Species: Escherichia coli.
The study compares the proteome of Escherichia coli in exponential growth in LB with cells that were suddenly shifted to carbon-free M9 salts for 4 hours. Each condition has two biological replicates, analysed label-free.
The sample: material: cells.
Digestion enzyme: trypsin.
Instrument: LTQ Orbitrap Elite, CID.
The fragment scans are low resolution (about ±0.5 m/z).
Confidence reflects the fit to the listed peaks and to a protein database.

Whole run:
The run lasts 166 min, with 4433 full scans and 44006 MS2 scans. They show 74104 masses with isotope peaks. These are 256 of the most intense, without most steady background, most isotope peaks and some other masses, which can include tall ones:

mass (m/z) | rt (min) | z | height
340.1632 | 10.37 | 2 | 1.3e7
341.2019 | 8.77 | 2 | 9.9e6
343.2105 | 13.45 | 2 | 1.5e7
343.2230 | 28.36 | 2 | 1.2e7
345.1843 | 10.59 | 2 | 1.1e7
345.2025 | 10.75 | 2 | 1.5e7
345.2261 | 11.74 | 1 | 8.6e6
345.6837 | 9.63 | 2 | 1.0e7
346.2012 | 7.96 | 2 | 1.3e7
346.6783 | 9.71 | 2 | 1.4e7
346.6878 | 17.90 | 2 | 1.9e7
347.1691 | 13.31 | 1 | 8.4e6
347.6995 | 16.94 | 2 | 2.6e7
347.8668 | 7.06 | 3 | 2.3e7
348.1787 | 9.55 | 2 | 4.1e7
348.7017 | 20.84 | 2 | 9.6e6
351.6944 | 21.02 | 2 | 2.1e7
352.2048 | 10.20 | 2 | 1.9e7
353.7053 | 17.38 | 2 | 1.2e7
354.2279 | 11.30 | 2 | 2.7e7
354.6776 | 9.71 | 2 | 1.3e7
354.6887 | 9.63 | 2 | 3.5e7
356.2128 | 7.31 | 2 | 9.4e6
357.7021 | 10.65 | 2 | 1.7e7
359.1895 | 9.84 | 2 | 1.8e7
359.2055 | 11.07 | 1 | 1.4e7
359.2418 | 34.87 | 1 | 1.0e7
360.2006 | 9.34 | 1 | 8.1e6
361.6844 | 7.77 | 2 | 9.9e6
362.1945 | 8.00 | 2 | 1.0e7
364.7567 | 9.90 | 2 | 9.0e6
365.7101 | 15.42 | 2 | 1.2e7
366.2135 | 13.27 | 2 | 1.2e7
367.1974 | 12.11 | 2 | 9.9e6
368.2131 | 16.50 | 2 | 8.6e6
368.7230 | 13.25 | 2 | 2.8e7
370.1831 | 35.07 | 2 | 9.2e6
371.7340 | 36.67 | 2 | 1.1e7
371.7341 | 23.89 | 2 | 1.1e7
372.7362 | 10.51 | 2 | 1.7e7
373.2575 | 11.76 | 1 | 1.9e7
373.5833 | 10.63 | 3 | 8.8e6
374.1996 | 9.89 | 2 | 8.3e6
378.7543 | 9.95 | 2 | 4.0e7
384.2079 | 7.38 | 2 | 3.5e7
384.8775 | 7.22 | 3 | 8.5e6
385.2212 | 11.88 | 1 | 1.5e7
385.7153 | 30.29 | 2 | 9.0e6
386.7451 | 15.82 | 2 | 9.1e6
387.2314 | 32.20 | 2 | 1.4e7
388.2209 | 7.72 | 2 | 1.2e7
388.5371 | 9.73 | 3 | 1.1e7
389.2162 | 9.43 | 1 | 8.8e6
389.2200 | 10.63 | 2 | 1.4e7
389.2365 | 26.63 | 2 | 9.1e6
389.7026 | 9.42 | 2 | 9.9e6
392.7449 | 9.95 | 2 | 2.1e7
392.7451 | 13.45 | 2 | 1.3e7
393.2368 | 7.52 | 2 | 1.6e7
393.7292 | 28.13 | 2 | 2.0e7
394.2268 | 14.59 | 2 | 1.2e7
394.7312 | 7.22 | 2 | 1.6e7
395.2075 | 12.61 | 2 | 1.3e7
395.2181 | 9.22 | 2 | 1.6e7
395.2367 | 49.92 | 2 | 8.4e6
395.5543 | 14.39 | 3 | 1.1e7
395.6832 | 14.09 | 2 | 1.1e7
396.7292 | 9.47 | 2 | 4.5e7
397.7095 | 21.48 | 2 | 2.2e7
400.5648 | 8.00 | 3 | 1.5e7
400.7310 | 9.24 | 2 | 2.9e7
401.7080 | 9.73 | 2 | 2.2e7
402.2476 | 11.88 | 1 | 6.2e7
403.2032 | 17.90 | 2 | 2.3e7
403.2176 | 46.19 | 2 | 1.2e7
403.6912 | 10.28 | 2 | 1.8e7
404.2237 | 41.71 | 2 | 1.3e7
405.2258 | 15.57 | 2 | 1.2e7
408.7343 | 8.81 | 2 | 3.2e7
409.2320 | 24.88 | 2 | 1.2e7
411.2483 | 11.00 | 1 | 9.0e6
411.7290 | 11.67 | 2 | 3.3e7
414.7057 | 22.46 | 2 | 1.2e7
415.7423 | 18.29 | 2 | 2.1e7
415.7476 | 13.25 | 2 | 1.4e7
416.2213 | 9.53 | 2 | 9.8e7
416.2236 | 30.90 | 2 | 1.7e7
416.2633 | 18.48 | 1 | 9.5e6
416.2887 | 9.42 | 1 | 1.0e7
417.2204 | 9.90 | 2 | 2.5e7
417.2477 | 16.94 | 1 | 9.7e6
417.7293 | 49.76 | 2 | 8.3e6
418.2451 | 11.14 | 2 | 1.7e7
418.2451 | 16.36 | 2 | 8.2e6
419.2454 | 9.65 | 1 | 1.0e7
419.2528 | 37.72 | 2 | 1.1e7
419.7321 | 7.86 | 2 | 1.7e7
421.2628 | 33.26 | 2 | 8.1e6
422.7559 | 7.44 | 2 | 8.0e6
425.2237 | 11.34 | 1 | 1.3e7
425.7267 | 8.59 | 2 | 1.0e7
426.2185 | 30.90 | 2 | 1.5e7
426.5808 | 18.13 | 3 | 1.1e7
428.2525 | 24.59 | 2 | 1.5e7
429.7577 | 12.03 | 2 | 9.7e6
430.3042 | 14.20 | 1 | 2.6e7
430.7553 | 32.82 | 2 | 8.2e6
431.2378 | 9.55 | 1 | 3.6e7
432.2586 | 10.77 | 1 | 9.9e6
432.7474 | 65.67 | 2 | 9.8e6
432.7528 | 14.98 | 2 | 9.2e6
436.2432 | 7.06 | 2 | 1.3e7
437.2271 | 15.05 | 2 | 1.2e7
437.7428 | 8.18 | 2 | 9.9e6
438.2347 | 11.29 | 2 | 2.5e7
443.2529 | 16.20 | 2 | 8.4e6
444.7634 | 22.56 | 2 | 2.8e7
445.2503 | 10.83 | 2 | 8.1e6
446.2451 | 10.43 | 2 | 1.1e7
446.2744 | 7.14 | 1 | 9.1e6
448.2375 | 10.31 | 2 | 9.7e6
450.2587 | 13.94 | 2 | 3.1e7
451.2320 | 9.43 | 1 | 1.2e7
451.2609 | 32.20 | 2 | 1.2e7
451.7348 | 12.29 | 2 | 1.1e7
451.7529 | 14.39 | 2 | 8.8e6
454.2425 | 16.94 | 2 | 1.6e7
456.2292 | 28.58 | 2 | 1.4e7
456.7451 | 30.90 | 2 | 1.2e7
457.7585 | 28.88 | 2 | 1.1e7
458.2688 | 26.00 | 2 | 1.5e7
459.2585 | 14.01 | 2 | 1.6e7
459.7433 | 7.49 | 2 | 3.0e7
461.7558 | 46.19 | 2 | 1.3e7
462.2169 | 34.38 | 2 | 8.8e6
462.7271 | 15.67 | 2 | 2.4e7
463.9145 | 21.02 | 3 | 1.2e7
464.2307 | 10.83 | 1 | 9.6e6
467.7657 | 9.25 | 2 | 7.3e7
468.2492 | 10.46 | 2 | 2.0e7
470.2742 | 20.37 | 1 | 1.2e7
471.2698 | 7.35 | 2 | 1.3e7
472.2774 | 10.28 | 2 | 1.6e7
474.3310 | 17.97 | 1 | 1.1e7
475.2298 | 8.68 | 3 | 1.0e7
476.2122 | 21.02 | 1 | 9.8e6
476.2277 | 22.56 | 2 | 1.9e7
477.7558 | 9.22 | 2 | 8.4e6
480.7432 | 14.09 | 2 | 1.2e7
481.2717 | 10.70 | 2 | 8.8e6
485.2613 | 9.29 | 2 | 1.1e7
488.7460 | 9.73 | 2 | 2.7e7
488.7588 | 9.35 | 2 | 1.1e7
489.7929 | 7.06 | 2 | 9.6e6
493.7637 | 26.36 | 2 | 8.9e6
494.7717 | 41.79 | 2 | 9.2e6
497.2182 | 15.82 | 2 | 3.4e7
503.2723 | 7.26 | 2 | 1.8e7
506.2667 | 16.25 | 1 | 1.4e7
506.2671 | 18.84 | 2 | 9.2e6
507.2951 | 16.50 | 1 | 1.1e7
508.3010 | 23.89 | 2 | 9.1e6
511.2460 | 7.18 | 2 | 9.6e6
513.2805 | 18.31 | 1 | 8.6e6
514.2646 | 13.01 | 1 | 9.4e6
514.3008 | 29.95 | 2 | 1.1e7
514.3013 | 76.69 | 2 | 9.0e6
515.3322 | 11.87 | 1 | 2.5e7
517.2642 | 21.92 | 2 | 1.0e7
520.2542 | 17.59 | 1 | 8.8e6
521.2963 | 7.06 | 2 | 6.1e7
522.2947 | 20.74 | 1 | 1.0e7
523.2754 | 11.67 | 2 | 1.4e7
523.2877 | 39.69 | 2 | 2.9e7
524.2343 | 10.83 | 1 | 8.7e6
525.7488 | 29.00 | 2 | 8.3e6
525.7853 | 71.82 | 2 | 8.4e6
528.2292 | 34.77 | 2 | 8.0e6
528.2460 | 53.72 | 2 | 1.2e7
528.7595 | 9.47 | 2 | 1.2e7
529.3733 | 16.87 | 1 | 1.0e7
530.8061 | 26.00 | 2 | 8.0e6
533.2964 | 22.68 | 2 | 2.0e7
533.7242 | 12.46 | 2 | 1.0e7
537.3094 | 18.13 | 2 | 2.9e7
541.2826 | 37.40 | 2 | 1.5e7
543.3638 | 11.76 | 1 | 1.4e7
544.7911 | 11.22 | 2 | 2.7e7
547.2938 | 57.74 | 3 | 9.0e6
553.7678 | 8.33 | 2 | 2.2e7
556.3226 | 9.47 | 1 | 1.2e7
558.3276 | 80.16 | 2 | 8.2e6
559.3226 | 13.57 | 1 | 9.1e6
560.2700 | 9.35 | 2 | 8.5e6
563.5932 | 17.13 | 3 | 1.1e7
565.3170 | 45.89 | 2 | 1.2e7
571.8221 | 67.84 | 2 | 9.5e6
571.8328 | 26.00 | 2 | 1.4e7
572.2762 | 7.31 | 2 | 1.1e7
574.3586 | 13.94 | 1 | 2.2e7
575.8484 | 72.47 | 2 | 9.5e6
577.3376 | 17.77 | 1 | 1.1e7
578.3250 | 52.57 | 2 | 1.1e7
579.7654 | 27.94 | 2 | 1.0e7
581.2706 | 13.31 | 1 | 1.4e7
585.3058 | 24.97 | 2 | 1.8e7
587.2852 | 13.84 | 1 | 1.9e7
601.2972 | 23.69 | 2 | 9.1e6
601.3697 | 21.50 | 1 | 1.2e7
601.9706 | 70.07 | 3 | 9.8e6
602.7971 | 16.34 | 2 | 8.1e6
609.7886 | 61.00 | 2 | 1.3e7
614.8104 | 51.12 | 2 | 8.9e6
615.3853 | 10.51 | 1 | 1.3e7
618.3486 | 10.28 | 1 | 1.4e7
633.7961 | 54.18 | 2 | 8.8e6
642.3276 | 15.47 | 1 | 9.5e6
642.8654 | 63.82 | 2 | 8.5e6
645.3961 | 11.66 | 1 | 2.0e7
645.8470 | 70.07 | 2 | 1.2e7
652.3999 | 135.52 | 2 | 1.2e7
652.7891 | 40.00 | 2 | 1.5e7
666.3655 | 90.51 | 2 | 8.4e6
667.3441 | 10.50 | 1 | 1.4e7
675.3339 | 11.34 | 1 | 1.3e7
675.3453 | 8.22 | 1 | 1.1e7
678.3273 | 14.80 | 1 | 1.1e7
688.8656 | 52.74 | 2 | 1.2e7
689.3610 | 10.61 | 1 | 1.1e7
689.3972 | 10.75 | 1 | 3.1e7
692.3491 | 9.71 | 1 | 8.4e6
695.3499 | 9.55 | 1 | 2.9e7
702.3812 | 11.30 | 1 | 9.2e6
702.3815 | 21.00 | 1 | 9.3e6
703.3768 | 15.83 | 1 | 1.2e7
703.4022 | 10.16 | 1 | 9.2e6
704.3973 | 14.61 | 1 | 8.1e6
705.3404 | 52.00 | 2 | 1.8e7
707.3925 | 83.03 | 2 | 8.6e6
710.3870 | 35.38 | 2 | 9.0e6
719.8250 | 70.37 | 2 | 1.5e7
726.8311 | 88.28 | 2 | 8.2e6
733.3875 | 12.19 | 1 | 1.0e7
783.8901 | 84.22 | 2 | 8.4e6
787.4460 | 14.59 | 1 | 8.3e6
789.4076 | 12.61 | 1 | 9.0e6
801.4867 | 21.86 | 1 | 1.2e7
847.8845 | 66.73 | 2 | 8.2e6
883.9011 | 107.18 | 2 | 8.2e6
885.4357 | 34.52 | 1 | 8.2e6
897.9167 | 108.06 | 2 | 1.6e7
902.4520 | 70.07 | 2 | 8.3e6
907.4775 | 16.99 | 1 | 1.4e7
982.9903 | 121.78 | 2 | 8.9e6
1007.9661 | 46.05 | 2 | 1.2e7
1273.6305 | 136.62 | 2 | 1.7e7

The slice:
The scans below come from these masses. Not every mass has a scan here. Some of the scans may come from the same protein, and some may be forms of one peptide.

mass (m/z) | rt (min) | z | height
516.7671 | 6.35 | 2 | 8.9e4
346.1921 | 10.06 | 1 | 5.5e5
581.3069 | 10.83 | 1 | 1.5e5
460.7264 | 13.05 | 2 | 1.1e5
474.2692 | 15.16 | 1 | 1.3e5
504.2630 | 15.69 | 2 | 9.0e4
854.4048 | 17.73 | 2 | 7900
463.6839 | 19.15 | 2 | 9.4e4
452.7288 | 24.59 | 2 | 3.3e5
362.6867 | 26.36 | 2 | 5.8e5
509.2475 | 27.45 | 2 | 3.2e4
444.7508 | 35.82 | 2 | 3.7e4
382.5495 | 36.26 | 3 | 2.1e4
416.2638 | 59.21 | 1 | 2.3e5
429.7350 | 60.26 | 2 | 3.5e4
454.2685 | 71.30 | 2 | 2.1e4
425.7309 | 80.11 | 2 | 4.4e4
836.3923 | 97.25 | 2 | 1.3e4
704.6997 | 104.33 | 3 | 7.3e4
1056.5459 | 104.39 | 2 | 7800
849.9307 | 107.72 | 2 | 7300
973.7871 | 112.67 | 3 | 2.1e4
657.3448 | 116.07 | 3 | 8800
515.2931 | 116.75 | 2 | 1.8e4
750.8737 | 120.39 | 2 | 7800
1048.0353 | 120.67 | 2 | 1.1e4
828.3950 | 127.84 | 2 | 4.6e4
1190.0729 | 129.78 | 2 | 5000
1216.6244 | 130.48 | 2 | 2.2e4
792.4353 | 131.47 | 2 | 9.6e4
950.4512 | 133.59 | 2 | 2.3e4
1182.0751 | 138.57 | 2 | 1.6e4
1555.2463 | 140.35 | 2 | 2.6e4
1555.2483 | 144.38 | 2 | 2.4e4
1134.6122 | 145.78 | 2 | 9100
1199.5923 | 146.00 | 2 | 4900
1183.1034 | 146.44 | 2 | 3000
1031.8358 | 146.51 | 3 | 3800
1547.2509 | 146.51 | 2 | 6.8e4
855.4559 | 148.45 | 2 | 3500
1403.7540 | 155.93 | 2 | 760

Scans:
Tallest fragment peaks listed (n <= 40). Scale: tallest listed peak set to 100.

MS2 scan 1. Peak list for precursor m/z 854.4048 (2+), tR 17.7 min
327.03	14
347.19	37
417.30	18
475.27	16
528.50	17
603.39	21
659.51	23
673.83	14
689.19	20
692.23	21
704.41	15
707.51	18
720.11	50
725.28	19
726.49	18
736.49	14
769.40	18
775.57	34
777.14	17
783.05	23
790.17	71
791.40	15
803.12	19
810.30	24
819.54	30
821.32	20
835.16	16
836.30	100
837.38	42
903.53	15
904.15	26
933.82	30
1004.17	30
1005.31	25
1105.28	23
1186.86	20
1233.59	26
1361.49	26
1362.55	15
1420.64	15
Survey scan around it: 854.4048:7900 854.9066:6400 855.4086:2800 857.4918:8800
Fragment matches:
y3 347.19
y7 775.57
b8 1004.17
b10 1233.59
b11 1361.49
b9 1105.28
y5 603.39
b3 417.30
y4 475.27
y8 903.53
b11+i 1362.55
y6 704.41
y12 1420.64
Call: MREC[Carbamidomethyl]NNQATQQSLK (firm, 99%)

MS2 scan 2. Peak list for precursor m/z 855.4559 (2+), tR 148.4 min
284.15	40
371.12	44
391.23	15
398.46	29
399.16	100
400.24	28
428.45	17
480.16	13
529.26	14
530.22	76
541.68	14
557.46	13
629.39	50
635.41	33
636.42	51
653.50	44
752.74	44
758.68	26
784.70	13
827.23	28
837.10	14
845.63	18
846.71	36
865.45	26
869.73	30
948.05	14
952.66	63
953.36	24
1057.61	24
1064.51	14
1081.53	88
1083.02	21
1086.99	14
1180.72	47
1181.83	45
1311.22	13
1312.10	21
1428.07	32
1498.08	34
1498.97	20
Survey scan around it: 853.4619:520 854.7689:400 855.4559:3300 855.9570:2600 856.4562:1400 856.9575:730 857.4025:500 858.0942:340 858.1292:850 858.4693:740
Fragment matches:
b4 399.16
y10 1081.53
b5 530.22
y9 952.66
b6 629.39
y11 1180.72
y6 653.50
y7 752.74
y3 284.15
prec-H2O^2 846.71
b14 1498.08
y6-H2O 635.41
b4+i 400.24
b7 758.68
y8 865.45
b10 1057.61
b14+i 1498.97
b8 845.63
y10-NH3 1064.51
y10^2 541.68
Call: [Gln->pyro-Glu]-QSSLMVESLVQKLAHG (firm, 99%)

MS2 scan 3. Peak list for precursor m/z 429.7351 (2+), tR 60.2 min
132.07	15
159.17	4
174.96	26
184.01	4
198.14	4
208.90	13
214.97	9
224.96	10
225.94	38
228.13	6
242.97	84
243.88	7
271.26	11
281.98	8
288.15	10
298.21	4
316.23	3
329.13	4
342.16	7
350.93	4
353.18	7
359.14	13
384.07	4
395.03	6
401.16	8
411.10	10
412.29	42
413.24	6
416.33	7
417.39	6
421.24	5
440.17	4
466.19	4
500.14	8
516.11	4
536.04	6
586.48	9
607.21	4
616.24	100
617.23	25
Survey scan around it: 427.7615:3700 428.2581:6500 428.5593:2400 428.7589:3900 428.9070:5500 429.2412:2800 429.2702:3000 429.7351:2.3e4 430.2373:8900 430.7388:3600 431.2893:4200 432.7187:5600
Fragment matches:
y5 616.24
b2 242.97
b2-NH3 225.94
y1 174.96
y5+i 617.23
y3 359.14
y2 288.15
b3-H2O 411.10
b2-H2O 224.96
a2 214.97
a3 401.16
b4 500.14
y3-NH3 342.16
Call: NQWAALR (firm, 98%)

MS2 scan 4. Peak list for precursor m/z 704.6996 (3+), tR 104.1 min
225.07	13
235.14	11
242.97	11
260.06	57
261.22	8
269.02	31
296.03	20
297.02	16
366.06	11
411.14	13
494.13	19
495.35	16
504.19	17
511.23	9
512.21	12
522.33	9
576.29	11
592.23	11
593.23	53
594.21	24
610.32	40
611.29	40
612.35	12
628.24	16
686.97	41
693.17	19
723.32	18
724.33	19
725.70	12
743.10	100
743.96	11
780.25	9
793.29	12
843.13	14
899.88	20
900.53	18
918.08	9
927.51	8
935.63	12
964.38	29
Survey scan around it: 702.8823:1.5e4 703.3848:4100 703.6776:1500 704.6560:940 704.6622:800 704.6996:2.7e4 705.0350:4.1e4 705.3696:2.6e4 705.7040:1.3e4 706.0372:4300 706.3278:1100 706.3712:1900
Fragment matches:
y13^2 743.10
y2 260.06
b7-H2O 610.32
y18^2 964.38
y16^2 899.88
b8-NH3 724.33
b8-H2O 723.32
b7 628.24
y15^2 843.13
b5-NH3 411.14
b3-H2O 225.07
b6-NH3 512.21
y17^2 935.63
b3 242.97
b6-H2O 511.23
b18-H2O^2 918.08
Call: ANGANTVIGPLNWDEKGDLK (good, 90%)

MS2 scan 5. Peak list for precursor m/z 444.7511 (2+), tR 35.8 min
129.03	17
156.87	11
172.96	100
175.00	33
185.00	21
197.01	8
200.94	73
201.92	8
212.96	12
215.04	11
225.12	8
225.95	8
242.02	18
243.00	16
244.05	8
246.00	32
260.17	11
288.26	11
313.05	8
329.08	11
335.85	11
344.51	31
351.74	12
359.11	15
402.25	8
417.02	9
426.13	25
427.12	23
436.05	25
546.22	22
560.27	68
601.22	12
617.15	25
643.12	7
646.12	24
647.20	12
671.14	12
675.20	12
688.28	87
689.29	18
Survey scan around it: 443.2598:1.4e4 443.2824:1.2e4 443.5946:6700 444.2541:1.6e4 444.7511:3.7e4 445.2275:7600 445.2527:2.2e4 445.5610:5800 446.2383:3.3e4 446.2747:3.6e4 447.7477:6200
Fragment matches:
a2 172.96
y6 688.28
b2 200.94
y5 560.27
y1 175.00
y2 246.00
y6^2 344.51
b4-NH3 426.13
y6+i 689.29
y3 359.11
b3 329.08
b6 643.12
Call: SLQNSLAR (good, 95%)

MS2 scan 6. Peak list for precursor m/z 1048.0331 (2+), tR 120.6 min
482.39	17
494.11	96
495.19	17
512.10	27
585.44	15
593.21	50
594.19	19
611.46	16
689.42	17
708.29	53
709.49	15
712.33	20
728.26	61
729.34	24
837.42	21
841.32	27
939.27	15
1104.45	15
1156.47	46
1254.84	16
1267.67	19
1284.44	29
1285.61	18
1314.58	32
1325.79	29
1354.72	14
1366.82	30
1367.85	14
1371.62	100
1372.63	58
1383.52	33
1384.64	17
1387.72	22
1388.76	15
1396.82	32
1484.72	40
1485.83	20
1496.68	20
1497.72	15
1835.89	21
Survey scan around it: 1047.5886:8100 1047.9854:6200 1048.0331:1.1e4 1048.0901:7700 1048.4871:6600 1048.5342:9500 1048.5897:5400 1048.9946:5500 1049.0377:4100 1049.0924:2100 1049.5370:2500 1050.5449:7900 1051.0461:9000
Fragment matches:
y12 1371.62
b6-H2O 494.11
y12+i 1372.63
b7-H2O 593.21
y13 1484.72
y11 1314.58
b6 512.10
b18 or y17-NH3 1835.89
y13+i 1485.83
y6 689.42
y9 1104.45
Call: ANGAN[Ammonia-loss]TVIGPLNWDEKGDLK (speculative, 20%); AN[Ammonia-loss]GANTVIGPLNWDEKGDLK (speculative, 15%); another sequence or form (fair, 65%)

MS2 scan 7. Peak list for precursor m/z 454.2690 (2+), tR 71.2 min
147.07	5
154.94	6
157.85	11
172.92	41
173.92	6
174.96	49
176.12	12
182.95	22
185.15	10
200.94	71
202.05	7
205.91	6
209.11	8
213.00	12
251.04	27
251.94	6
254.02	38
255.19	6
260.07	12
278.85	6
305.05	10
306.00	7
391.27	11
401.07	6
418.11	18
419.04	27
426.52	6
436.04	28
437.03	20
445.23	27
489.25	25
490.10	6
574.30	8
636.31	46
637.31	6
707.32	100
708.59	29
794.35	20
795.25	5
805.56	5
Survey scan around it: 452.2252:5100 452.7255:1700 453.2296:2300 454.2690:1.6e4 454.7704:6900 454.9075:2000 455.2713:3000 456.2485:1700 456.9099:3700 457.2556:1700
Fragment matches:
y6 707.32
b2 200.94
y5 636.31
a2 172.92
b3-H2O 254.02
prec-H2O^2 445.23
b4 419.04
y4 489.25
b2-H2O 182.95
y7 794.35
y2 260.07
b4-H2O 401.07
y5+i 637.31
y4+i 490.10
y7+i 795.25
y1 147.07
Call: LSAFTQLK (firm, 99%)

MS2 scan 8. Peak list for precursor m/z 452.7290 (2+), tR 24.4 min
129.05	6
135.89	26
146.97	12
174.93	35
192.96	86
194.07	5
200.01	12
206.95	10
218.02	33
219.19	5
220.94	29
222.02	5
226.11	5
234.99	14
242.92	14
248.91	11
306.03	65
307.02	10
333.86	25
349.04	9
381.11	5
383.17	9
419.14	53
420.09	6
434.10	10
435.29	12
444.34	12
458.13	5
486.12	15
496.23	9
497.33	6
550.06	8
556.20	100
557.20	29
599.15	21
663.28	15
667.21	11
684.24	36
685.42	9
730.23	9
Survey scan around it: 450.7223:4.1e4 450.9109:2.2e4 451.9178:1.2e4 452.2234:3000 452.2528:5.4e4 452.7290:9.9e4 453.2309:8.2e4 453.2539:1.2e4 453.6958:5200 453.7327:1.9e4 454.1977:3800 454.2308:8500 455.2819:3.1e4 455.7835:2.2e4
Fragment matches:
y4 556.20
a2 192.96
y2 306.03
y3 419.14
y5 684.24
y1 174.93
b2 220.94
y4+i 557.20
immonium Y 135.89
b5 599.15
b4 486.12
y5-NH3 667.21
b3 349.04
y5+i 685.42
b6 730.23
y3+i 420.09
a4 458.13
Call: GYQHIMR (firm, 99%)

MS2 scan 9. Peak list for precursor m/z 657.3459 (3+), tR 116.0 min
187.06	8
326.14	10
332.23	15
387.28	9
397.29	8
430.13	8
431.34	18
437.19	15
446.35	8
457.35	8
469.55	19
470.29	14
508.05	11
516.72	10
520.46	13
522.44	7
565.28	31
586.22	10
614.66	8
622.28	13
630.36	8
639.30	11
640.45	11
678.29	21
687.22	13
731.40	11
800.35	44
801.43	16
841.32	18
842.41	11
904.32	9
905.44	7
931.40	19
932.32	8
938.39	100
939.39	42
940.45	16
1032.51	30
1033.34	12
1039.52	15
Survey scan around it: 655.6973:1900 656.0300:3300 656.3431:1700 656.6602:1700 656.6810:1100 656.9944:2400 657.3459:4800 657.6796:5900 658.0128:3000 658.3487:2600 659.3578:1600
Fragment matches:
y7 938.39
b7 800.35
y7+i 939.39
y4 or b10^2 565.28
b9 1032.51
y5 678.29
b8 931.40
y6 841.32
b7+i 801.43
y8 1039.52
y3 437.19
y8^2 520.46
b6 687.22
b9+i 1033.34
y6+i 842.41
b5 586.22
b9^2 516.72
b8-H2O^2 457.35
a4 430.13
b8+i 932.32
Call: SIKEQTLMTPYLQFDR (firm, 99%)

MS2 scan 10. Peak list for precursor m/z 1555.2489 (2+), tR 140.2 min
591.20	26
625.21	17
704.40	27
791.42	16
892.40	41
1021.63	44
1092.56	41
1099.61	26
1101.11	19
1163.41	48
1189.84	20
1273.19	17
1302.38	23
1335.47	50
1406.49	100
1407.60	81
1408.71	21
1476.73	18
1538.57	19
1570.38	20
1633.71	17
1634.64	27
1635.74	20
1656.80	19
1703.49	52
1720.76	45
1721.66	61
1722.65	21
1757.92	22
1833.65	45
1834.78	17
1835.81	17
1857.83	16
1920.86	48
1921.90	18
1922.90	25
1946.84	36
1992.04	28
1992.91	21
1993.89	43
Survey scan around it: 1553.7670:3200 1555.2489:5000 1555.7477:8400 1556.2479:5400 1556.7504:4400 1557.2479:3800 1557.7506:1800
Fragment matches:
y14 1406.49
y14+i 1407.60
b17 1703.49
y13 1335.47
y11 1163.41
y19 1920.86
y18 1833.65
y17 1720.76
y9 1021.63
y10 1092.56
y8 892.40
b20 1946.84
y20 1992.04
y6 704.40
y5 591.20
b18-NH3 1757.92
y20+i 1992.91
y19+i 1921.90
b15 1476.73
y26^2 1273.19
y18+i 1834.78
y16 1633.71
b7 791.42
Call: TQFMGPEGVGNASLSNIAGDAAEGMLVTM[Oxidation]PK (good, 90%); TQFMGPEGVGNASLSNIAGDAAEGM[Oxidation]LVTMPK (speculative, 10%)

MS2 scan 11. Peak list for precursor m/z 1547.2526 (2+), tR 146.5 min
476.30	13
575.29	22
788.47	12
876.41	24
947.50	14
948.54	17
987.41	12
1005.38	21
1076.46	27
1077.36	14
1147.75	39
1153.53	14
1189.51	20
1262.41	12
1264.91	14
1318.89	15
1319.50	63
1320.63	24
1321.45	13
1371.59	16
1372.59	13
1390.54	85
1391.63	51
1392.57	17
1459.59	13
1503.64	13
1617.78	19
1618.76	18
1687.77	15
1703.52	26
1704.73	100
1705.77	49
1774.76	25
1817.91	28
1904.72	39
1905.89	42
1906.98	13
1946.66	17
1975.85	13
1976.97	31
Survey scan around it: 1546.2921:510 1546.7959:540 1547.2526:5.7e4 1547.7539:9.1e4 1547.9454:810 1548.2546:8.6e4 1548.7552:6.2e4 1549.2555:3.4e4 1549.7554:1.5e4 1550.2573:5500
Relative to scan 10, the neutral mass is about 15.99 Da lighter. Recurring here: scan 10's b17 and b20. Moved by the same mass: scan 10's y5 to 575.29, y8 to 876.41, y9 to 1005.38, y10 to 1076.46, y11 to 1147.75.
Fragment matches:
y17 1704.73
y14 1390.54
y13 1319.50
y14+i 1391.63
y17+i 1705.77
y19+i 1905.89
y19 1904.72
y11 1147.75
y18 1817.91
y10 1076.46
b17 1703.52
b18 1774.76
y8 876.41
y13+i 1320.63
y5 575.29
y9 1005.38
b12 1189.51
y16 1617.78
y16+i 1618.76
b20 1946.66
b14-H2O 1371.59
y17-NH3 1687.77
y26^2 1264.91
y10+i 1077.36
b9 947.50
y20 1975.85
b15-NH3 1459.59
y15 1503.64
y4 476.30
b10-NH3 or y9-H2O 987.41
y12 1262.41
Call: TQFMGPEGVGNASLSNIAGDAAEGMLVTMPK (firm, 99%)

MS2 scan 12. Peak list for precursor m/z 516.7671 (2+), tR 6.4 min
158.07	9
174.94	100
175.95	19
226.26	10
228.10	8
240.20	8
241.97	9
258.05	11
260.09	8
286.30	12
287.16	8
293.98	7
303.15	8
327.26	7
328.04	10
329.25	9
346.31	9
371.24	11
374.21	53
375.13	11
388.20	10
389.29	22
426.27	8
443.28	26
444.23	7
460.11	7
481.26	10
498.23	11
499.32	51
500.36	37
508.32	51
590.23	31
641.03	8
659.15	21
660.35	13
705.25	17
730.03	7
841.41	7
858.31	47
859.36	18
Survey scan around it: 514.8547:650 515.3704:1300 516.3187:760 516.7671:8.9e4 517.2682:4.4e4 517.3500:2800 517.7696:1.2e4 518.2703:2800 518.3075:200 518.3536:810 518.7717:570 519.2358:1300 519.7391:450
Fragment matches:
y1 174.94
y3 374.21
b8 858.31
y5 590.23
b6 659.15
b8+i 859.36
y6 705.25
y3+i 375.13
b3 328.04
y1-NH3 158.07
b4-NH3 426.27
y2 303.15
b6-H2O 641.03
b8-NH3 841.41
y8^2 460.11
Call: NGRDSEAKR (firm, 99%)

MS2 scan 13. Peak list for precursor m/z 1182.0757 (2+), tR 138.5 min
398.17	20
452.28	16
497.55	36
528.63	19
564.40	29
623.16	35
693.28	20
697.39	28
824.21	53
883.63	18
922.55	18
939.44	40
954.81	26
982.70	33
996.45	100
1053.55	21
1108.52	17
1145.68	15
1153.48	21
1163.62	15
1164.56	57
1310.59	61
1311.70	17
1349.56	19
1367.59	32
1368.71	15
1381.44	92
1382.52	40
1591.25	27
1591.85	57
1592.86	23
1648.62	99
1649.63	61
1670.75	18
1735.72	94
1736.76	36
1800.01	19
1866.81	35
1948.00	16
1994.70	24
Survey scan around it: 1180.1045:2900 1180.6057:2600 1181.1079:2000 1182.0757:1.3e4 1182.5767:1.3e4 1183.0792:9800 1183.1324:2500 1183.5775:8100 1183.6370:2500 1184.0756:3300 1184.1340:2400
Fragment matches:
y9 996.45
y15 1648.62
y16 1735.72
y12 1381.44
y15+i 1649.63
y11 1310.59
y14 1591.85
b13-NH3 or y10-H2O 1164.56
y7 824.21
y8 939.44
y12+i 1382.52
b6 497.55
y16+i 1736.76
y17 1866.81
b11 982.70
b14 1367.59
y5 564.40
b8-H2O 697.39
y19 1994.70
y14+i 1592.86
b12 1053.55
a5 398.17
y6 693.28
b14-H2O 1349.56
b18 1800.01
b17 1670.75
y8-NH3 922.55
y11+i 1311.70
b14+i 1368.71
b13-H2O 1163.62
Call: VAVVGAMSGPIAQWGDMEFNGAR (firm, 99%)

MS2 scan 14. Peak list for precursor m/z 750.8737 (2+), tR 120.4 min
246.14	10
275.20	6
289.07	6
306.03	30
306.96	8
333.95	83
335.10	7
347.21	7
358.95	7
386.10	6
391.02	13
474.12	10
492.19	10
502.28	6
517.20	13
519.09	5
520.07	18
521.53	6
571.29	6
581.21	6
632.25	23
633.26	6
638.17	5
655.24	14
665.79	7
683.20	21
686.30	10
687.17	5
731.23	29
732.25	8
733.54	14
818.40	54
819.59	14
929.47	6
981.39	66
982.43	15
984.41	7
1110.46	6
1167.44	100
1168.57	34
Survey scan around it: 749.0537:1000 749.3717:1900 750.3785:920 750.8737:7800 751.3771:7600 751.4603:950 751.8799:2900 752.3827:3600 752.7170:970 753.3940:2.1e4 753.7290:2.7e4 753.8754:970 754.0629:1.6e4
Fragment matches:
y11 1167.44
b2 333.95
y9 981.39
y8 818.40
y11+i 1168.57
a2 306.03
y7 731.23
y6 632.25
b5 683.20
b4 520.07
y9+i 982.43
a5 655.24
y8+i 819.59
b3 391.02
y5 517.20
a4 492.19
y2 246.14
y7+i 732.25
b8 984.41
y3 347.21
y6+i 633.26
y10 1110.46
Call: FWGEYSVDGLTVK (firm, 99%)

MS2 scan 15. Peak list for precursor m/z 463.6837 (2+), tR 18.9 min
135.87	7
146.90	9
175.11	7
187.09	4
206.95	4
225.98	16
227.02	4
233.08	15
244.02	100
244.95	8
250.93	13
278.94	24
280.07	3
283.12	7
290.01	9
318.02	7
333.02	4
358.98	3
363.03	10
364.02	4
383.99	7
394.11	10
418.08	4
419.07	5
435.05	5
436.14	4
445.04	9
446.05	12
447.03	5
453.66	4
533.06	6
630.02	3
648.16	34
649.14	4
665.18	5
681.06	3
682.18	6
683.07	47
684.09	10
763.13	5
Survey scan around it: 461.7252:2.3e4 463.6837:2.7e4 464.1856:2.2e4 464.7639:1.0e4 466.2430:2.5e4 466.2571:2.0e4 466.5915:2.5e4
Fragment matches:
y2 244.02
b6 683.07
y6 648.16
b2 278.94
y2-H2O 225.98
a2 250.93
b6+i 684.09
b3 394.11
y4-NH3 445.04
y1 146.90
y5 533.06
b6-H2O 665.18
y7 763.13
y6+i 649.14
y3 358.98
Call: YDDACDPK (firm, 99%)

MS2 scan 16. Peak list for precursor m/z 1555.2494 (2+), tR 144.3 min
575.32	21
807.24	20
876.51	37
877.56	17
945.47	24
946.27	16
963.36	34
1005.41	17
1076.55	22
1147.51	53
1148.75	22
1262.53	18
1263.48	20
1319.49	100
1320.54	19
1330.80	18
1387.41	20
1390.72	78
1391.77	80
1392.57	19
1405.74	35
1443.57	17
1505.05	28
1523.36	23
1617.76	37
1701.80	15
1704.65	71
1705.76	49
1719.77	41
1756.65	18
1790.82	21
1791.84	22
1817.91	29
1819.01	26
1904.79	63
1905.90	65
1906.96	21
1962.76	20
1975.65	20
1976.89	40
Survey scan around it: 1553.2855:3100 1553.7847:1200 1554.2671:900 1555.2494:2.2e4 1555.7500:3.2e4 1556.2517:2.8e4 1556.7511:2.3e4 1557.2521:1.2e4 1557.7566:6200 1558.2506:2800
Compared with scan 11, this peptide measures about 15.99 Da heavier. Recurring here: scan 11's y11, y12, y13, y14, y16, y17, y18 and y19. Shifted by that mass: that scan's b9 to 963.36, b17 to 1719.77, b18 to 1790.82, b20 to 1962.76.
Fragment matches:
y13 1319.49
y14+i 1391.77
y14 1390.72
y17 1704.65
y19+i 1905.90
y19 1904.79
y11 1147.51
y17+i 1705.76
b17 1719.77
y16 1617.76
y8 876.51
b14 1405.74
b9 963.36
y18 1817.91
y30^2 1505.05
y18+i 1819.01
b9-H2O 945.47
b18+i 1791.84
y10 1076.55
y5 575.32
b18 1790.82
b7 807.24
b20 1962.76
y13+i 1320.54
y12 1262.53
y8+i 877.56
y9 1005.41
b17-H2O 1701.80
Call: TQFM[Oxidation]GPEGVGNASLSNIAGDAAEGMLVTMPK (firm, 99%)

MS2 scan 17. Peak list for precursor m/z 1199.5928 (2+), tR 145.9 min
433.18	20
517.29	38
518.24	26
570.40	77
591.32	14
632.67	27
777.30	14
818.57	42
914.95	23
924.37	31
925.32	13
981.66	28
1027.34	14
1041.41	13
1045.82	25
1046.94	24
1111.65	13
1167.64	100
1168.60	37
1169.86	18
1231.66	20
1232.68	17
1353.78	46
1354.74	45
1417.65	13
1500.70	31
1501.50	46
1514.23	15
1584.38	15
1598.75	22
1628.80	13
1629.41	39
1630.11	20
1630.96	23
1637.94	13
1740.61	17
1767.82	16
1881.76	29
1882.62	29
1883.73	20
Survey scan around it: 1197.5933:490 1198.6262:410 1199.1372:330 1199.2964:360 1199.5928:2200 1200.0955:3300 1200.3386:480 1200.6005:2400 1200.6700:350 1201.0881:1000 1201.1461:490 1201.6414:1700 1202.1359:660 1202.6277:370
Against scan 14, the neutral mass is about 897.44 Da heavier. The peaks in common include scan 14's y5, y6, y8, y9 and y11. Shifted by that mass: scan 14's b2 to 1231.66 (b10 here), b4 to 1417.65 (b12 here), b8 to 1881.76 (b16 here), y7 to 1628.80 (y14 here).
Fragment matches:
y11 1167.64
b5 570.40
y12 1353.78
y12+i 1354.74
y8 818.57
y5 517.29
y11+i 1168.60
y13 1500.70
b16+i 1882.62
b16 1881.76
y9 981.66
y6 632.67
b9 1045.82
y16^2 914.95
b10 1231.66
b10+i 1232.68
b12 1417.65
y14 1628.80
Call: [Gln->pyro-Glu]-QPVFDAEKFWGEYSVDGLTVK (good, 90%)

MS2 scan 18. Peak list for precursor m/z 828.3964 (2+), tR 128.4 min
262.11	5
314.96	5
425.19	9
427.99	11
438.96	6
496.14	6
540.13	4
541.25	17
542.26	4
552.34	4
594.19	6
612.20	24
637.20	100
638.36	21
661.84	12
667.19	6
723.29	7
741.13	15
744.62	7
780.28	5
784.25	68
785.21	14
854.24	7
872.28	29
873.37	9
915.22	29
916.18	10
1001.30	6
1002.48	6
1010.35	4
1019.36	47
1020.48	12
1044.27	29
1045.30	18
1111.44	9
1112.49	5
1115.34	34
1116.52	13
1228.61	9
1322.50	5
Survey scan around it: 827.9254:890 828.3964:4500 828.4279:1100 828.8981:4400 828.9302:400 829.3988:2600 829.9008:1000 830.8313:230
Fragment matches:
y5 637.20
y6 784.25
b9 1019.36
y9 1115.34
b8 872.28
y7 915.22
y8 1044.27
b6 612.20
y5+i 638.36
y8+i 1045.30
b5 541.25
b7 741.13
y6+i 785.21
b9+i 1020.48
b4 427.99
y7+i 916.18
y10 1228.61
y3 425.19
b8+i 873.37
b8-H2O 854.24
b7-H2O 723.29
b9-NH3 1002.48
b9-H2O 1001.30
b6-H2O 594.19
y2 262.11
b5+i 542.26
y4 540.13
Call: LDQALAEMFPDYSR (firm, 99%)

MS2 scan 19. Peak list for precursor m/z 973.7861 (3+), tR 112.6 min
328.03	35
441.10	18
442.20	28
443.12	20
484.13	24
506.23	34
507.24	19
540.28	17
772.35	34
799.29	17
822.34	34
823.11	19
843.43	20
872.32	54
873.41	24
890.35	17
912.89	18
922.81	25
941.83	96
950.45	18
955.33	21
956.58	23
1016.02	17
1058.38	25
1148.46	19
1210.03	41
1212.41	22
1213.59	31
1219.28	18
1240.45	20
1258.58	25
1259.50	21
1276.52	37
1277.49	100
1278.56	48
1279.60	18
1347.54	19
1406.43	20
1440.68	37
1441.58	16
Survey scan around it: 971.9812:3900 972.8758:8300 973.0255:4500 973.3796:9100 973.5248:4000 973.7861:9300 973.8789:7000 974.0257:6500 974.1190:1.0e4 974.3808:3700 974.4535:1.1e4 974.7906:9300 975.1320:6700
Fragment matches:
y7 872.32
y22^2 1210.03
b13 1276.52
y14^2 822.34
y16^2 922.81
b11-H2O 1058.38
b13-H2O 1258.58
b5-H2O 484.13
y7+i 873.41
b23^2 1212.41
b13-H2O+i 1259.50
b9 890.35
Call: SVTDVDSGESVSIPTEDISEPMFHQGR (tentative, 60%); another sequence or form (tentative, 40%)

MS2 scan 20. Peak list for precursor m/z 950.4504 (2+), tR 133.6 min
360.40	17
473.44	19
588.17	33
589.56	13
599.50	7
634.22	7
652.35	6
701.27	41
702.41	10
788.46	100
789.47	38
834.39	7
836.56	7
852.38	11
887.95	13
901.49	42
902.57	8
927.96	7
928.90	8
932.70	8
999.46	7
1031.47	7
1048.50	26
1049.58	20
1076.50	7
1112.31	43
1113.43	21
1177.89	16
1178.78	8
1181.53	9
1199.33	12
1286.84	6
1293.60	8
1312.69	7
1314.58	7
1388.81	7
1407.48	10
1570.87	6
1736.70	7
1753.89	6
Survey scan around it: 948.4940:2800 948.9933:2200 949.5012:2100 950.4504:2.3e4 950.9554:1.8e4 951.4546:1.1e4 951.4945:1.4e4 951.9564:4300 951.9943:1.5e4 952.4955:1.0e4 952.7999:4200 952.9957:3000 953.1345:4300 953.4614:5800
Fragment matches:
y7 788.46
b9 1112.31
y8 901.49
y6 701.27
y7+i 789.47
y5 588.17
y9 1048.50
b9+i 1113.43
y9+i 1049.58
y4 473.44
y3 360.40
y10 1177.89
y10^2 589.56
b10 1199.33
b7 852.38
y12 1407.48
y6+i 702.41
b10-H2O 1181.53
y8+i 902.57
y10+i 1178.78
b8 999.46
b11 1312.69
y9-NH3 1031.47
b7-H2O 834.39
b15-NH3 1736.70
b15 1753.89
y13 1570.87
Call: AEEYDDEFLSLDLNVK (firm, 99%)

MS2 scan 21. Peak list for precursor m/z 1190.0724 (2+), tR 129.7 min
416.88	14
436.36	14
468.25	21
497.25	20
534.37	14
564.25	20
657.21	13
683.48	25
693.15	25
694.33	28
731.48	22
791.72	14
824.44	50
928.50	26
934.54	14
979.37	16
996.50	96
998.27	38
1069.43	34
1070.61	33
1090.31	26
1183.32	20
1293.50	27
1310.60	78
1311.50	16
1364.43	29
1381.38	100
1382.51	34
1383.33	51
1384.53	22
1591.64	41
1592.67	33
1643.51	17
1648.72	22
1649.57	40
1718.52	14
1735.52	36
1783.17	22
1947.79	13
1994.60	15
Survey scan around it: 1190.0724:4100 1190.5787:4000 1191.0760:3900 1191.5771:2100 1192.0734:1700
Relative to scan 13, the neutral mass is about 15.99 Da heavier. The peaks in common include that scan's y6, y7, y9, y11, y12, y14, y15 and y16. Moved by the same mass: scan 13's b11 to 998.27, b12 to 1069.43, b14 to 1383.33.
Fragment matches:
y12 1381.38
y9 996.50
y11 1310.60
b14 1383.33
y7 824.44
y14 1591.64
b11 998.27
y16 1735.52
b12 1069.43
y12+i 1382.51
y14+i 1592.67
y12-NH3 1364.43
y11-NH3 1293.50
y6 693.15
y15 1648.72
b8 731.48
b14+i 1384.53
b6 497.25
y5 564.25
y9-NH3 979.37
y11+i 1311.50
y4 416.88
y16-NH3 1718.52
Call: VAVVGAM[Oxidation]SGPIAQWGDMEFNGAR (firm, 99%)

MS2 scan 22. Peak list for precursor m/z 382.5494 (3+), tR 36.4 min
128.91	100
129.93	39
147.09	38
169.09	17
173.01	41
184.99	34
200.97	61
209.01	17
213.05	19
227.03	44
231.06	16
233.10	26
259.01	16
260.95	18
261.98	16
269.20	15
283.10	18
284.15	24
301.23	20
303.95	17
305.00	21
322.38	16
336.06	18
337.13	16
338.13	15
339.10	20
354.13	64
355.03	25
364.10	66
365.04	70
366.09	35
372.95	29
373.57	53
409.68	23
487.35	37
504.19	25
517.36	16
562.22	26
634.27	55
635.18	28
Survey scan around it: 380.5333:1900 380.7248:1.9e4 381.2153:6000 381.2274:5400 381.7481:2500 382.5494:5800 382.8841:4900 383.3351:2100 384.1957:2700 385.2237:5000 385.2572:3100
Fragment matches:
y7^2 409.68
y5^2 or a3 301.23
Call: QSISEAINKR (good, 90%)

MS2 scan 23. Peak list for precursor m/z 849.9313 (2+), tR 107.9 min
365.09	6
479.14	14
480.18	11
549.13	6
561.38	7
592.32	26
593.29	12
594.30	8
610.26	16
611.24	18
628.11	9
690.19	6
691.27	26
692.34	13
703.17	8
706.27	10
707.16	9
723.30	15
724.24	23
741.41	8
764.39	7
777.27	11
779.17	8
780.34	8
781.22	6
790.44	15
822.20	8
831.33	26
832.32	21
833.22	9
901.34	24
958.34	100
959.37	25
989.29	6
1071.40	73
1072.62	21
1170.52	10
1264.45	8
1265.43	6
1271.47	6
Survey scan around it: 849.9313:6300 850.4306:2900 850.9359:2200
Fragment matches:
y8 958.34
y9 1071.40
y5 691.27
y8+i 959.37
y7 901.34
b8-NH3 724.24
b7-NH3 611.24
b7-H2O 610.26
b8-H2O 723.30
y5+i 692.34
y10 1170.52
b7 628.11
b9-H2O 780.34
b8 741.41
y11 1271.47
Call: ANGANTVIGPLNWDEK (good, 90%)

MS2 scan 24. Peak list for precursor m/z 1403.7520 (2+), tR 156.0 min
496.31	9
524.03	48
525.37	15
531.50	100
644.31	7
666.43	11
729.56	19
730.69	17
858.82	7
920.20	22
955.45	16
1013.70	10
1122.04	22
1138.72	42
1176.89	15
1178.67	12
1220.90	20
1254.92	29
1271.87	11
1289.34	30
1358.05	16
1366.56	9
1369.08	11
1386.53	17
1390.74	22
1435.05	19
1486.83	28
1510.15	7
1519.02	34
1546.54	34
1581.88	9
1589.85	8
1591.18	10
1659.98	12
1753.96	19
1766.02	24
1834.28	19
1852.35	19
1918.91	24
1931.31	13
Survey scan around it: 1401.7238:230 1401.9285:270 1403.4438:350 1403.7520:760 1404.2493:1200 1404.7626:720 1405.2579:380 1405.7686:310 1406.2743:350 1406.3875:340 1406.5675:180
Fragment matches:
y5 or b5 531.50
y21^2 1138.72
y14 1519.02
a16 1766.02
y13 1390.74
y17 1852.35
y17-H2O 1834.28
b9 955.45
y11 1176.89
b12-NH3 or y12-H2O 1271.87
y10 1013.70
y15 1589.85
y6 644.31
Call: SAMQLPPETVYAQTLYQIGALATIAR (good, 90%)

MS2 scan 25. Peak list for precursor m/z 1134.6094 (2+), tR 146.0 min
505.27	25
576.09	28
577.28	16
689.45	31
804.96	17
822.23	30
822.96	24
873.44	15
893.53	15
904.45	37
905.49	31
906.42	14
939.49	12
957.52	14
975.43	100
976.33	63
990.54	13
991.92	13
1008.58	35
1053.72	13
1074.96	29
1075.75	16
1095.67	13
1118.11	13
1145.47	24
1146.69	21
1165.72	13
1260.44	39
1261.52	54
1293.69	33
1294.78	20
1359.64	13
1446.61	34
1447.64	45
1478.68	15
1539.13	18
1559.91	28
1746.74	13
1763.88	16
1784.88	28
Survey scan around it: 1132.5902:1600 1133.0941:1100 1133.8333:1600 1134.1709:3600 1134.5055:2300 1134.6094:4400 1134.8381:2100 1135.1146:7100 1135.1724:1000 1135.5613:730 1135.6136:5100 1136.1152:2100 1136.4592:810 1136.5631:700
Fragment matches:
y9 975.43
y9+i 976.33
y12 1260.44
y8 904.45
b9 1008.58
y14 1446.61
b12 1293.69
y6 689.45
b7 822.23
y17 1784.88
y15 1559.91
y5 576.09
y4 505.27
y11 1145.47
b12+i 1294.78
b17 1763.88
b14 1478.68
y13 1359.64
a10 1095.67
b9-H2O 990.54
Call: IIEQPQLSVDAVANTLAGWSR (firm, 99%)

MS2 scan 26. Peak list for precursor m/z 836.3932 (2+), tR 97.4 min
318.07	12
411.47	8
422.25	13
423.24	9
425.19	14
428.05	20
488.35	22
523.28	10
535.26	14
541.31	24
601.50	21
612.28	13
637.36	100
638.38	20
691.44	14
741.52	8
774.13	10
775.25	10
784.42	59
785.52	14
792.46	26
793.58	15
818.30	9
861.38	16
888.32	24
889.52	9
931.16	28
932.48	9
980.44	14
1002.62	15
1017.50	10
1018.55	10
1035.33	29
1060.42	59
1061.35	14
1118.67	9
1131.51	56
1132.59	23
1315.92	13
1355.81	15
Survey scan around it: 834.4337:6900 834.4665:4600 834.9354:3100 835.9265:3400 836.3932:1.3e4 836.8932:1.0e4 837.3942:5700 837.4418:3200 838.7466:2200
Against scan 18, this peptide measures about 15.99 Da heavier. Shared peaks include that scan's b4, b5, b6, b7, y3, y5 and y6. Shifted by that mass: that scan's b8 to 888.32, b9 to 1035.33, y7 to 931.16, y8 to 1060.42, y9 to 1131.51.
Fragment matches:
y5 637.36
y6 784.42
y8 1060.42
y9 1131.51
b9 1035.33
y7 931.16
b5 541.31
b8 888.32
y5+i 638.38
b4 428.05
y3 425.19
y6+i 785.52
y8+i 1061.35
b6 612.28
b5-H2O or y4-NH3 523.28
b9-H2O 1017.50
b8+i 889.52
b7 741.52
Call: LDQALAEM[Oxidation]FPDYSR (firm, 99%)

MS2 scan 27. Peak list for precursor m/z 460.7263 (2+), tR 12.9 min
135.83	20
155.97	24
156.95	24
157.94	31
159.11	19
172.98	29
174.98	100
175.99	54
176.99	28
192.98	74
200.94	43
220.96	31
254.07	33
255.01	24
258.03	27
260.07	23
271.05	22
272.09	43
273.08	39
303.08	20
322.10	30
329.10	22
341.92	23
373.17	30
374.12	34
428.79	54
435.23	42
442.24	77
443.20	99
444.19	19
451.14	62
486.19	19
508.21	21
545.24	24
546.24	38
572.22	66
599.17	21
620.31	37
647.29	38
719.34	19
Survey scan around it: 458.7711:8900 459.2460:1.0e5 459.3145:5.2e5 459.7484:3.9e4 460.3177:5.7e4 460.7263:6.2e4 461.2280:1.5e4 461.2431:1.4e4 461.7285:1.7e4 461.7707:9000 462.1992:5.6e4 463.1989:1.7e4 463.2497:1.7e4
Relative to scan 8, the neutral mass is about 15.99 Da heavier. Recurring here: scan 8's b2, b4, b5 and y1. Shifted by that mass: that scan's y2 to 322.10, y3 to 435.23, y4 to 572.22.
Fragment matches:
y1 174.98
a2 192.98
y4 572.22
y3 435.23
b2 220.96
y2 322.10
y1-H2O 156.95
b5 599.17
immonium Y 135.83
b4 486.19
Call: GYQHIM[Oxidation]R (firm, 99%)

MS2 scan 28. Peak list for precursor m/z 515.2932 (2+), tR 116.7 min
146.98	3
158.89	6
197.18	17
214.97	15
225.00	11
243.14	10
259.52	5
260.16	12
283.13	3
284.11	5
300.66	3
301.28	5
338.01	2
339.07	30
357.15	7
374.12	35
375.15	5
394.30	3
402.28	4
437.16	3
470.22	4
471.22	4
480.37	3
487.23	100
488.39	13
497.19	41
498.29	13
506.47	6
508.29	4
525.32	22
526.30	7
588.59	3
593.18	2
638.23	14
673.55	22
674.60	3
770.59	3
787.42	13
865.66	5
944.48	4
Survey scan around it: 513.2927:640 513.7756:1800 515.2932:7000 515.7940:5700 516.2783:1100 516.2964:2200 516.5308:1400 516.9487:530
Fragment matches:
y4 487.23
y3 374.12
b3-H2O 339.07
b4-H2O 525.32
y5 673.55
a2 214.97
b5-H2O 638.23
y6 787.42
y4+i 488.39
y2 260.16
b2-H2O 225.00
b2 243.14
y3+i 375.15
y4-NH3 470.22
y5+i 674.60
y1 146.98
y6^2 394.30
Call: EINWLNLK (firm, 99%)

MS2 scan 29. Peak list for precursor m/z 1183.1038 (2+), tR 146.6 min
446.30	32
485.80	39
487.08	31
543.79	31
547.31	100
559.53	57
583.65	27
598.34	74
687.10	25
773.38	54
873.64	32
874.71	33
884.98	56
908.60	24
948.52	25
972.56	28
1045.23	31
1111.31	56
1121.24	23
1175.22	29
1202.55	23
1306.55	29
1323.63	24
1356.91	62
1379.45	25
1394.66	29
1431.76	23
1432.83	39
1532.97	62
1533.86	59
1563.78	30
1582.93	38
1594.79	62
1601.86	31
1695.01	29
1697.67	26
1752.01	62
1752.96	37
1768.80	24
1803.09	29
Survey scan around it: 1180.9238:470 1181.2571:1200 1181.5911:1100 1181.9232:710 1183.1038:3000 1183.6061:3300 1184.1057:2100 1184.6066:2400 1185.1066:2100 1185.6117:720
Fragment matches:
y5 547.31
b5 598.34
y9 873.64
Call: [Gln->pyro-Glu]-QVC[Carbamidomethyl]NLADPVGQVIDGGVLDSGLR (tentative, 60%); another sequence or form (tentative, 40%)

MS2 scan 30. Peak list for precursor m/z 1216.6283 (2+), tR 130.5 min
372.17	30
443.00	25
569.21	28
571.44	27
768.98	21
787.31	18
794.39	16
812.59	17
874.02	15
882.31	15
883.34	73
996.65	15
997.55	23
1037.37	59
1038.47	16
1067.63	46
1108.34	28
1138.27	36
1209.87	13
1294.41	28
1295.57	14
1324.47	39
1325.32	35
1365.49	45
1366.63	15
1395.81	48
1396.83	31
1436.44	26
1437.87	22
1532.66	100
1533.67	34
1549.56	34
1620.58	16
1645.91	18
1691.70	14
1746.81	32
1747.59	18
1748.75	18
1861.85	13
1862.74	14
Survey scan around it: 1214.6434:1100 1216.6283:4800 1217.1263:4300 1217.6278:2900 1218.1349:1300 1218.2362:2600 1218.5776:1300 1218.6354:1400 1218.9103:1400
Fragment matches:
y16 1532.66
y9 883.34
b10 1037.37
y15 1395.81
y11 1067.63
b14 1365.49
y14 1324.47
y12 1138.27
y14+i 1325.32
y16+i 1533.67
b16 1549.56
y18 1746.81
y15+i 1396.83
y4 372.17
b11 1108.34
b13 1294.41
b6-H2O 569.21
y6 571.44
b15 1436.44
b4 or y5 443.00
b8-H2O 768.98
y17 1645.91
b8 787.31
y8 812.59
b10+i 1038.47
b17 1620.58
y8-H2O 794.39
b14+i 1366.63
y10 996.65
y18^2 874.02
b9-H2O 882.31
b13+i 1295.57
b19+i 1862.74
b19 1861.85
Call: [Gln->pyro-Glu]-QMAESGVTLHADAAALAQLQAGPAK (firm, 99%)

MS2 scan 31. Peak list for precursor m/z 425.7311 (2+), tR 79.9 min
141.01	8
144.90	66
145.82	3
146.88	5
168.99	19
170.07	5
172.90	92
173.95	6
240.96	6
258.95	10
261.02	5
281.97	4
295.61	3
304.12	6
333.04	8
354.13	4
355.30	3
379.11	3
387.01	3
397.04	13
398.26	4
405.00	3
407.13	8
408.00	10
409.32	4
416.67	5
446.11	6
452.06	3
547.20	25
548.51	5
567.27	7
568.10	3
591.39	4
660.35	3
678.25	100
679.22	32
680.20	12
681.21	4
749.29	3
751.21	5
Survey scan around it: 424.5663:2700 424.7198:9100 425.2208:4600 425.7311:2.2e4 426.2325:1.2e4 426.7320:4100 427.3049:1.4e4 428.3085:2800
Fragment matches:
y5 678.25
b2 172.90
a2 144.90
y5+i 679.22
y4 547.20
y2 333.04
y3 446.11
b3 304.12
prec-H2O^2 416.67
y1 146.88
y6 749.29
b4 405.00
b4-H2O 387.01
Call: TAMTLWK (firm, 99%)

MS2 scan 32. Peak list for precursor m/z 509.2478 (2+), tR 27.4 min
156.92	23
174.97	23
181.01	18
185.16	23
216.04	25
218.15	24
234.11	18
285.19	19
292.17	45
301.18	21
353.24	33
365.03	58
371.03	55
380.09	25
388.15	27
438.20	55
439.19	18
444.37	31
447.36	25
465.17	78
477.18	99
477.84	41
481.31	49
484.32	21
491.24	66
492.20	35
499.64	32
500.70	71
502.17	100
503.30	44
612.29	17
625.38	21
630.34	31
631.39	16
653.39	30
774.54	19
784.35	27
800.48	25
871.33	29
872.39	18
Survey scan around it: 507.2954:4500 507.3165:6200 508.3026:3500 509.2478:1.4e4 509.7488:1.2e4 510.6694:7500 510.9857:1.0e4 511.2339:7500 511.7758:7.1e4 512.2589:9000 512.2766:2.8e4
Fragment matches:
y4 502.17
y3 365.03
y4+i 503.30
y5 630.34
b5 653.39
b7 871.33
b3 388.15
b6 800.48
y2 218.15
b7+i 872.39
y5+i 631.39
Call: [Gln->pyro-Glu]-QLYQHM[Oxidation]AK (firm, 99%)

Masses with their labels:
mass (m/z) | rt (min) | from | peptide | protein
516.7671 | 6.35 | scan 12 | NGRDSEAKR | rpmA
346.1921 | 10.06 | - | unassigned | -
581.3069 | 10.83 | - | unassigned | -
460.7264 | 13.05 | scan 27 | GYQHIM[Oxidation]R | livK
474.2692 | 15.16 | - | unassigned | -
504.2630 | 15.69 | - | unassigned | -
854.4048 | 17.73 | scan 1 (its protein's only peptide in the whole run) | MREC[Carbamidomethyl]NNQATQQSLK | psiF (rests on one peptide)
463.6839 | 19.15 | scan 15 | YDDACDPK | livK (or a close relative)
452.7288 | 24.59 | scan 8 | GYQHIMR | livK
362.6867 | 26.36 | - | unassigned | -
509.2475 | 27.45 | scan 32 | [Gln->pyro-Glu]-QLYQHM[Oxidation]AK | zapG
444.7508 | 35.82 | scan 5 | SLQNSLAR | yeaH
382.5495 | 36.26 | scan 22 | QSISEAINKR | yeaH
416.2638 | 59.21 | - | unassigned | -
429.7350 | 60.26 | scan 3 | NQWAALR | coaA
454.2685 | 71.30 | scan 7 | LSAFTQLK | idi
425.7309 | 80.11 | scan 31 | TAMTLWK | coaA
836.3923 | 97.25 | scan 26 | LDQALAEM[Oxidation]FPDYSR | rluD
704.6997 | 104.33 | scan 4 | ANGANTVIGPLNWDEKGDLK | livK
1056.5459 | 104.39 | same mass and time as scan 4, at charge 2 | ANGANTVIGPLNWDEKGDLK | livK
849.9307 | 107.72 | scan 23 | ANGANTVIGPLNWDEK | livK
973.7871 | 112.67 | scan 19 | SVTDVDSGESVSIPTEDISEPMFHQGR (uncertain) | yeaH, if the peptide is right
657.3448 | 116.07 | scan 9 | SIKEQTLMTPYLQFDR | coaA
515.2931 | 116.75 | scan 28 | EINWLNLK | coaA
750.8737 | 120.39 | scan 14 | FWGEYSVDGLTVK | rsmC
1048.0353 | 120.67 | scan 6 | ANGAN[Ammonia-loss]TVIGPLNWDEKGDLK (only a guess) | livK, if the peptide is right
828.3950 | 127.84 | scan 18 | LDQALAEMFPDYSR | rluD
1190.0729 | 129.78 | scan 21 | VAVVGAM[Oxidation]SGPIAQWGDMEFNGAR | livK
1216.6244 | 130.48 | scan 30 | [Gln->pyro-Glu]-QMAESGVTLHADAAALAQLQAGPAK | proA
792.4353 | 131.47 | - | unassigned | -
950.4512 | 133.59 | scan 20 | AEEYDDEFLSLDLNVK | proA
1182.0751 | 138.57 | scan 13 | VAVVGAMSGPIAQWGDMEFNGAR | livK
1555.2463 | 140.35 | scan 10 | TQFMGPEGVGNASLSNIAGDAAEGMLVTM[Oxidation]PK (site uncertain) | livK
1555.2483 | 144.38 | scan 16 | TQFM[Oxidation]GPEGVGNASLSNIAGDAAEGMLVTMPK | livK
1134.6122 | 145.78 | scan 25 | IIEQPQLSVDAVANTLAGWSR | murG
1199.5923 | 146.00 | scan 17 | [Gln->pyro-Glu]-QPVFDAEKFWGEYSVDGLTVK | rsmC
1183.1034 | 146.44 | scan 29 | [Gln->pyro-Glu]-QVC[Carbamidomethyl]NLADPVGQVIDGGVLDSGLR (uncertain) | proA, if the peptide is right
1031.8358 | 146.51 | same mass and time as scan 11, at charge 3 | TQFMGPEGVGNASLSNIAGDAAEGMLVTMPK | livK
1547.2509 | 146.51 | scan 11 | TQFMGPEGVGNASLSNIAGDAAEGMLVTMPK | livK
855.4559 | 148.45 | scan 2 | [Gln->pyro-Glu]-QSSLMVESLVQKLAHG | mtnN
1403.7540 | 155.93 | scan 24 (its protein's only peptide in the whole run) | SAMQLPPETVYAQTLYQIGALATIAR | pxpA (rests on one peptide)

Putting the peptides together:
- Scans 3, 9, 28 and 31: 4 peptides of Pantothenate kinase (coaA, P0A6I5). These scans cover residues 2-24 and 273-287 of its 316 residues.
- Scans 4, 8, 10, 11, 13, 15, 16, 21, 23 and 27: 6 peptides of Leucine-specific-binding protein (livK, P04816). These scans cover residues 28-50, 72-79, 133-139, 243-273 and 331-350 of its 369 residues. 1 of the peptides could also come from a close relative. Scan 6 may belong here too.
- Scans 5 and 22: 2 peptides of UPF0229 protein YeaH (yeaH, Q8XDT8). These scans cover residues 32-41 and 169-176 of its 427 residues. Scan 19 may belong here too.
- Scans 14 and 17: 2 peptides of Ribosomal RNA small subunit methyltransferase C (rsmC, P39406). These scans cover residues 150-170 of its 343 residues.
- Scans 20 and 30: 2 peptides of Gamma-glutamyl phosphate reductase (proA, P07004). These scans cover residues 276-300 and 306-321 of its 417 residues. Scan 29 may belong here too.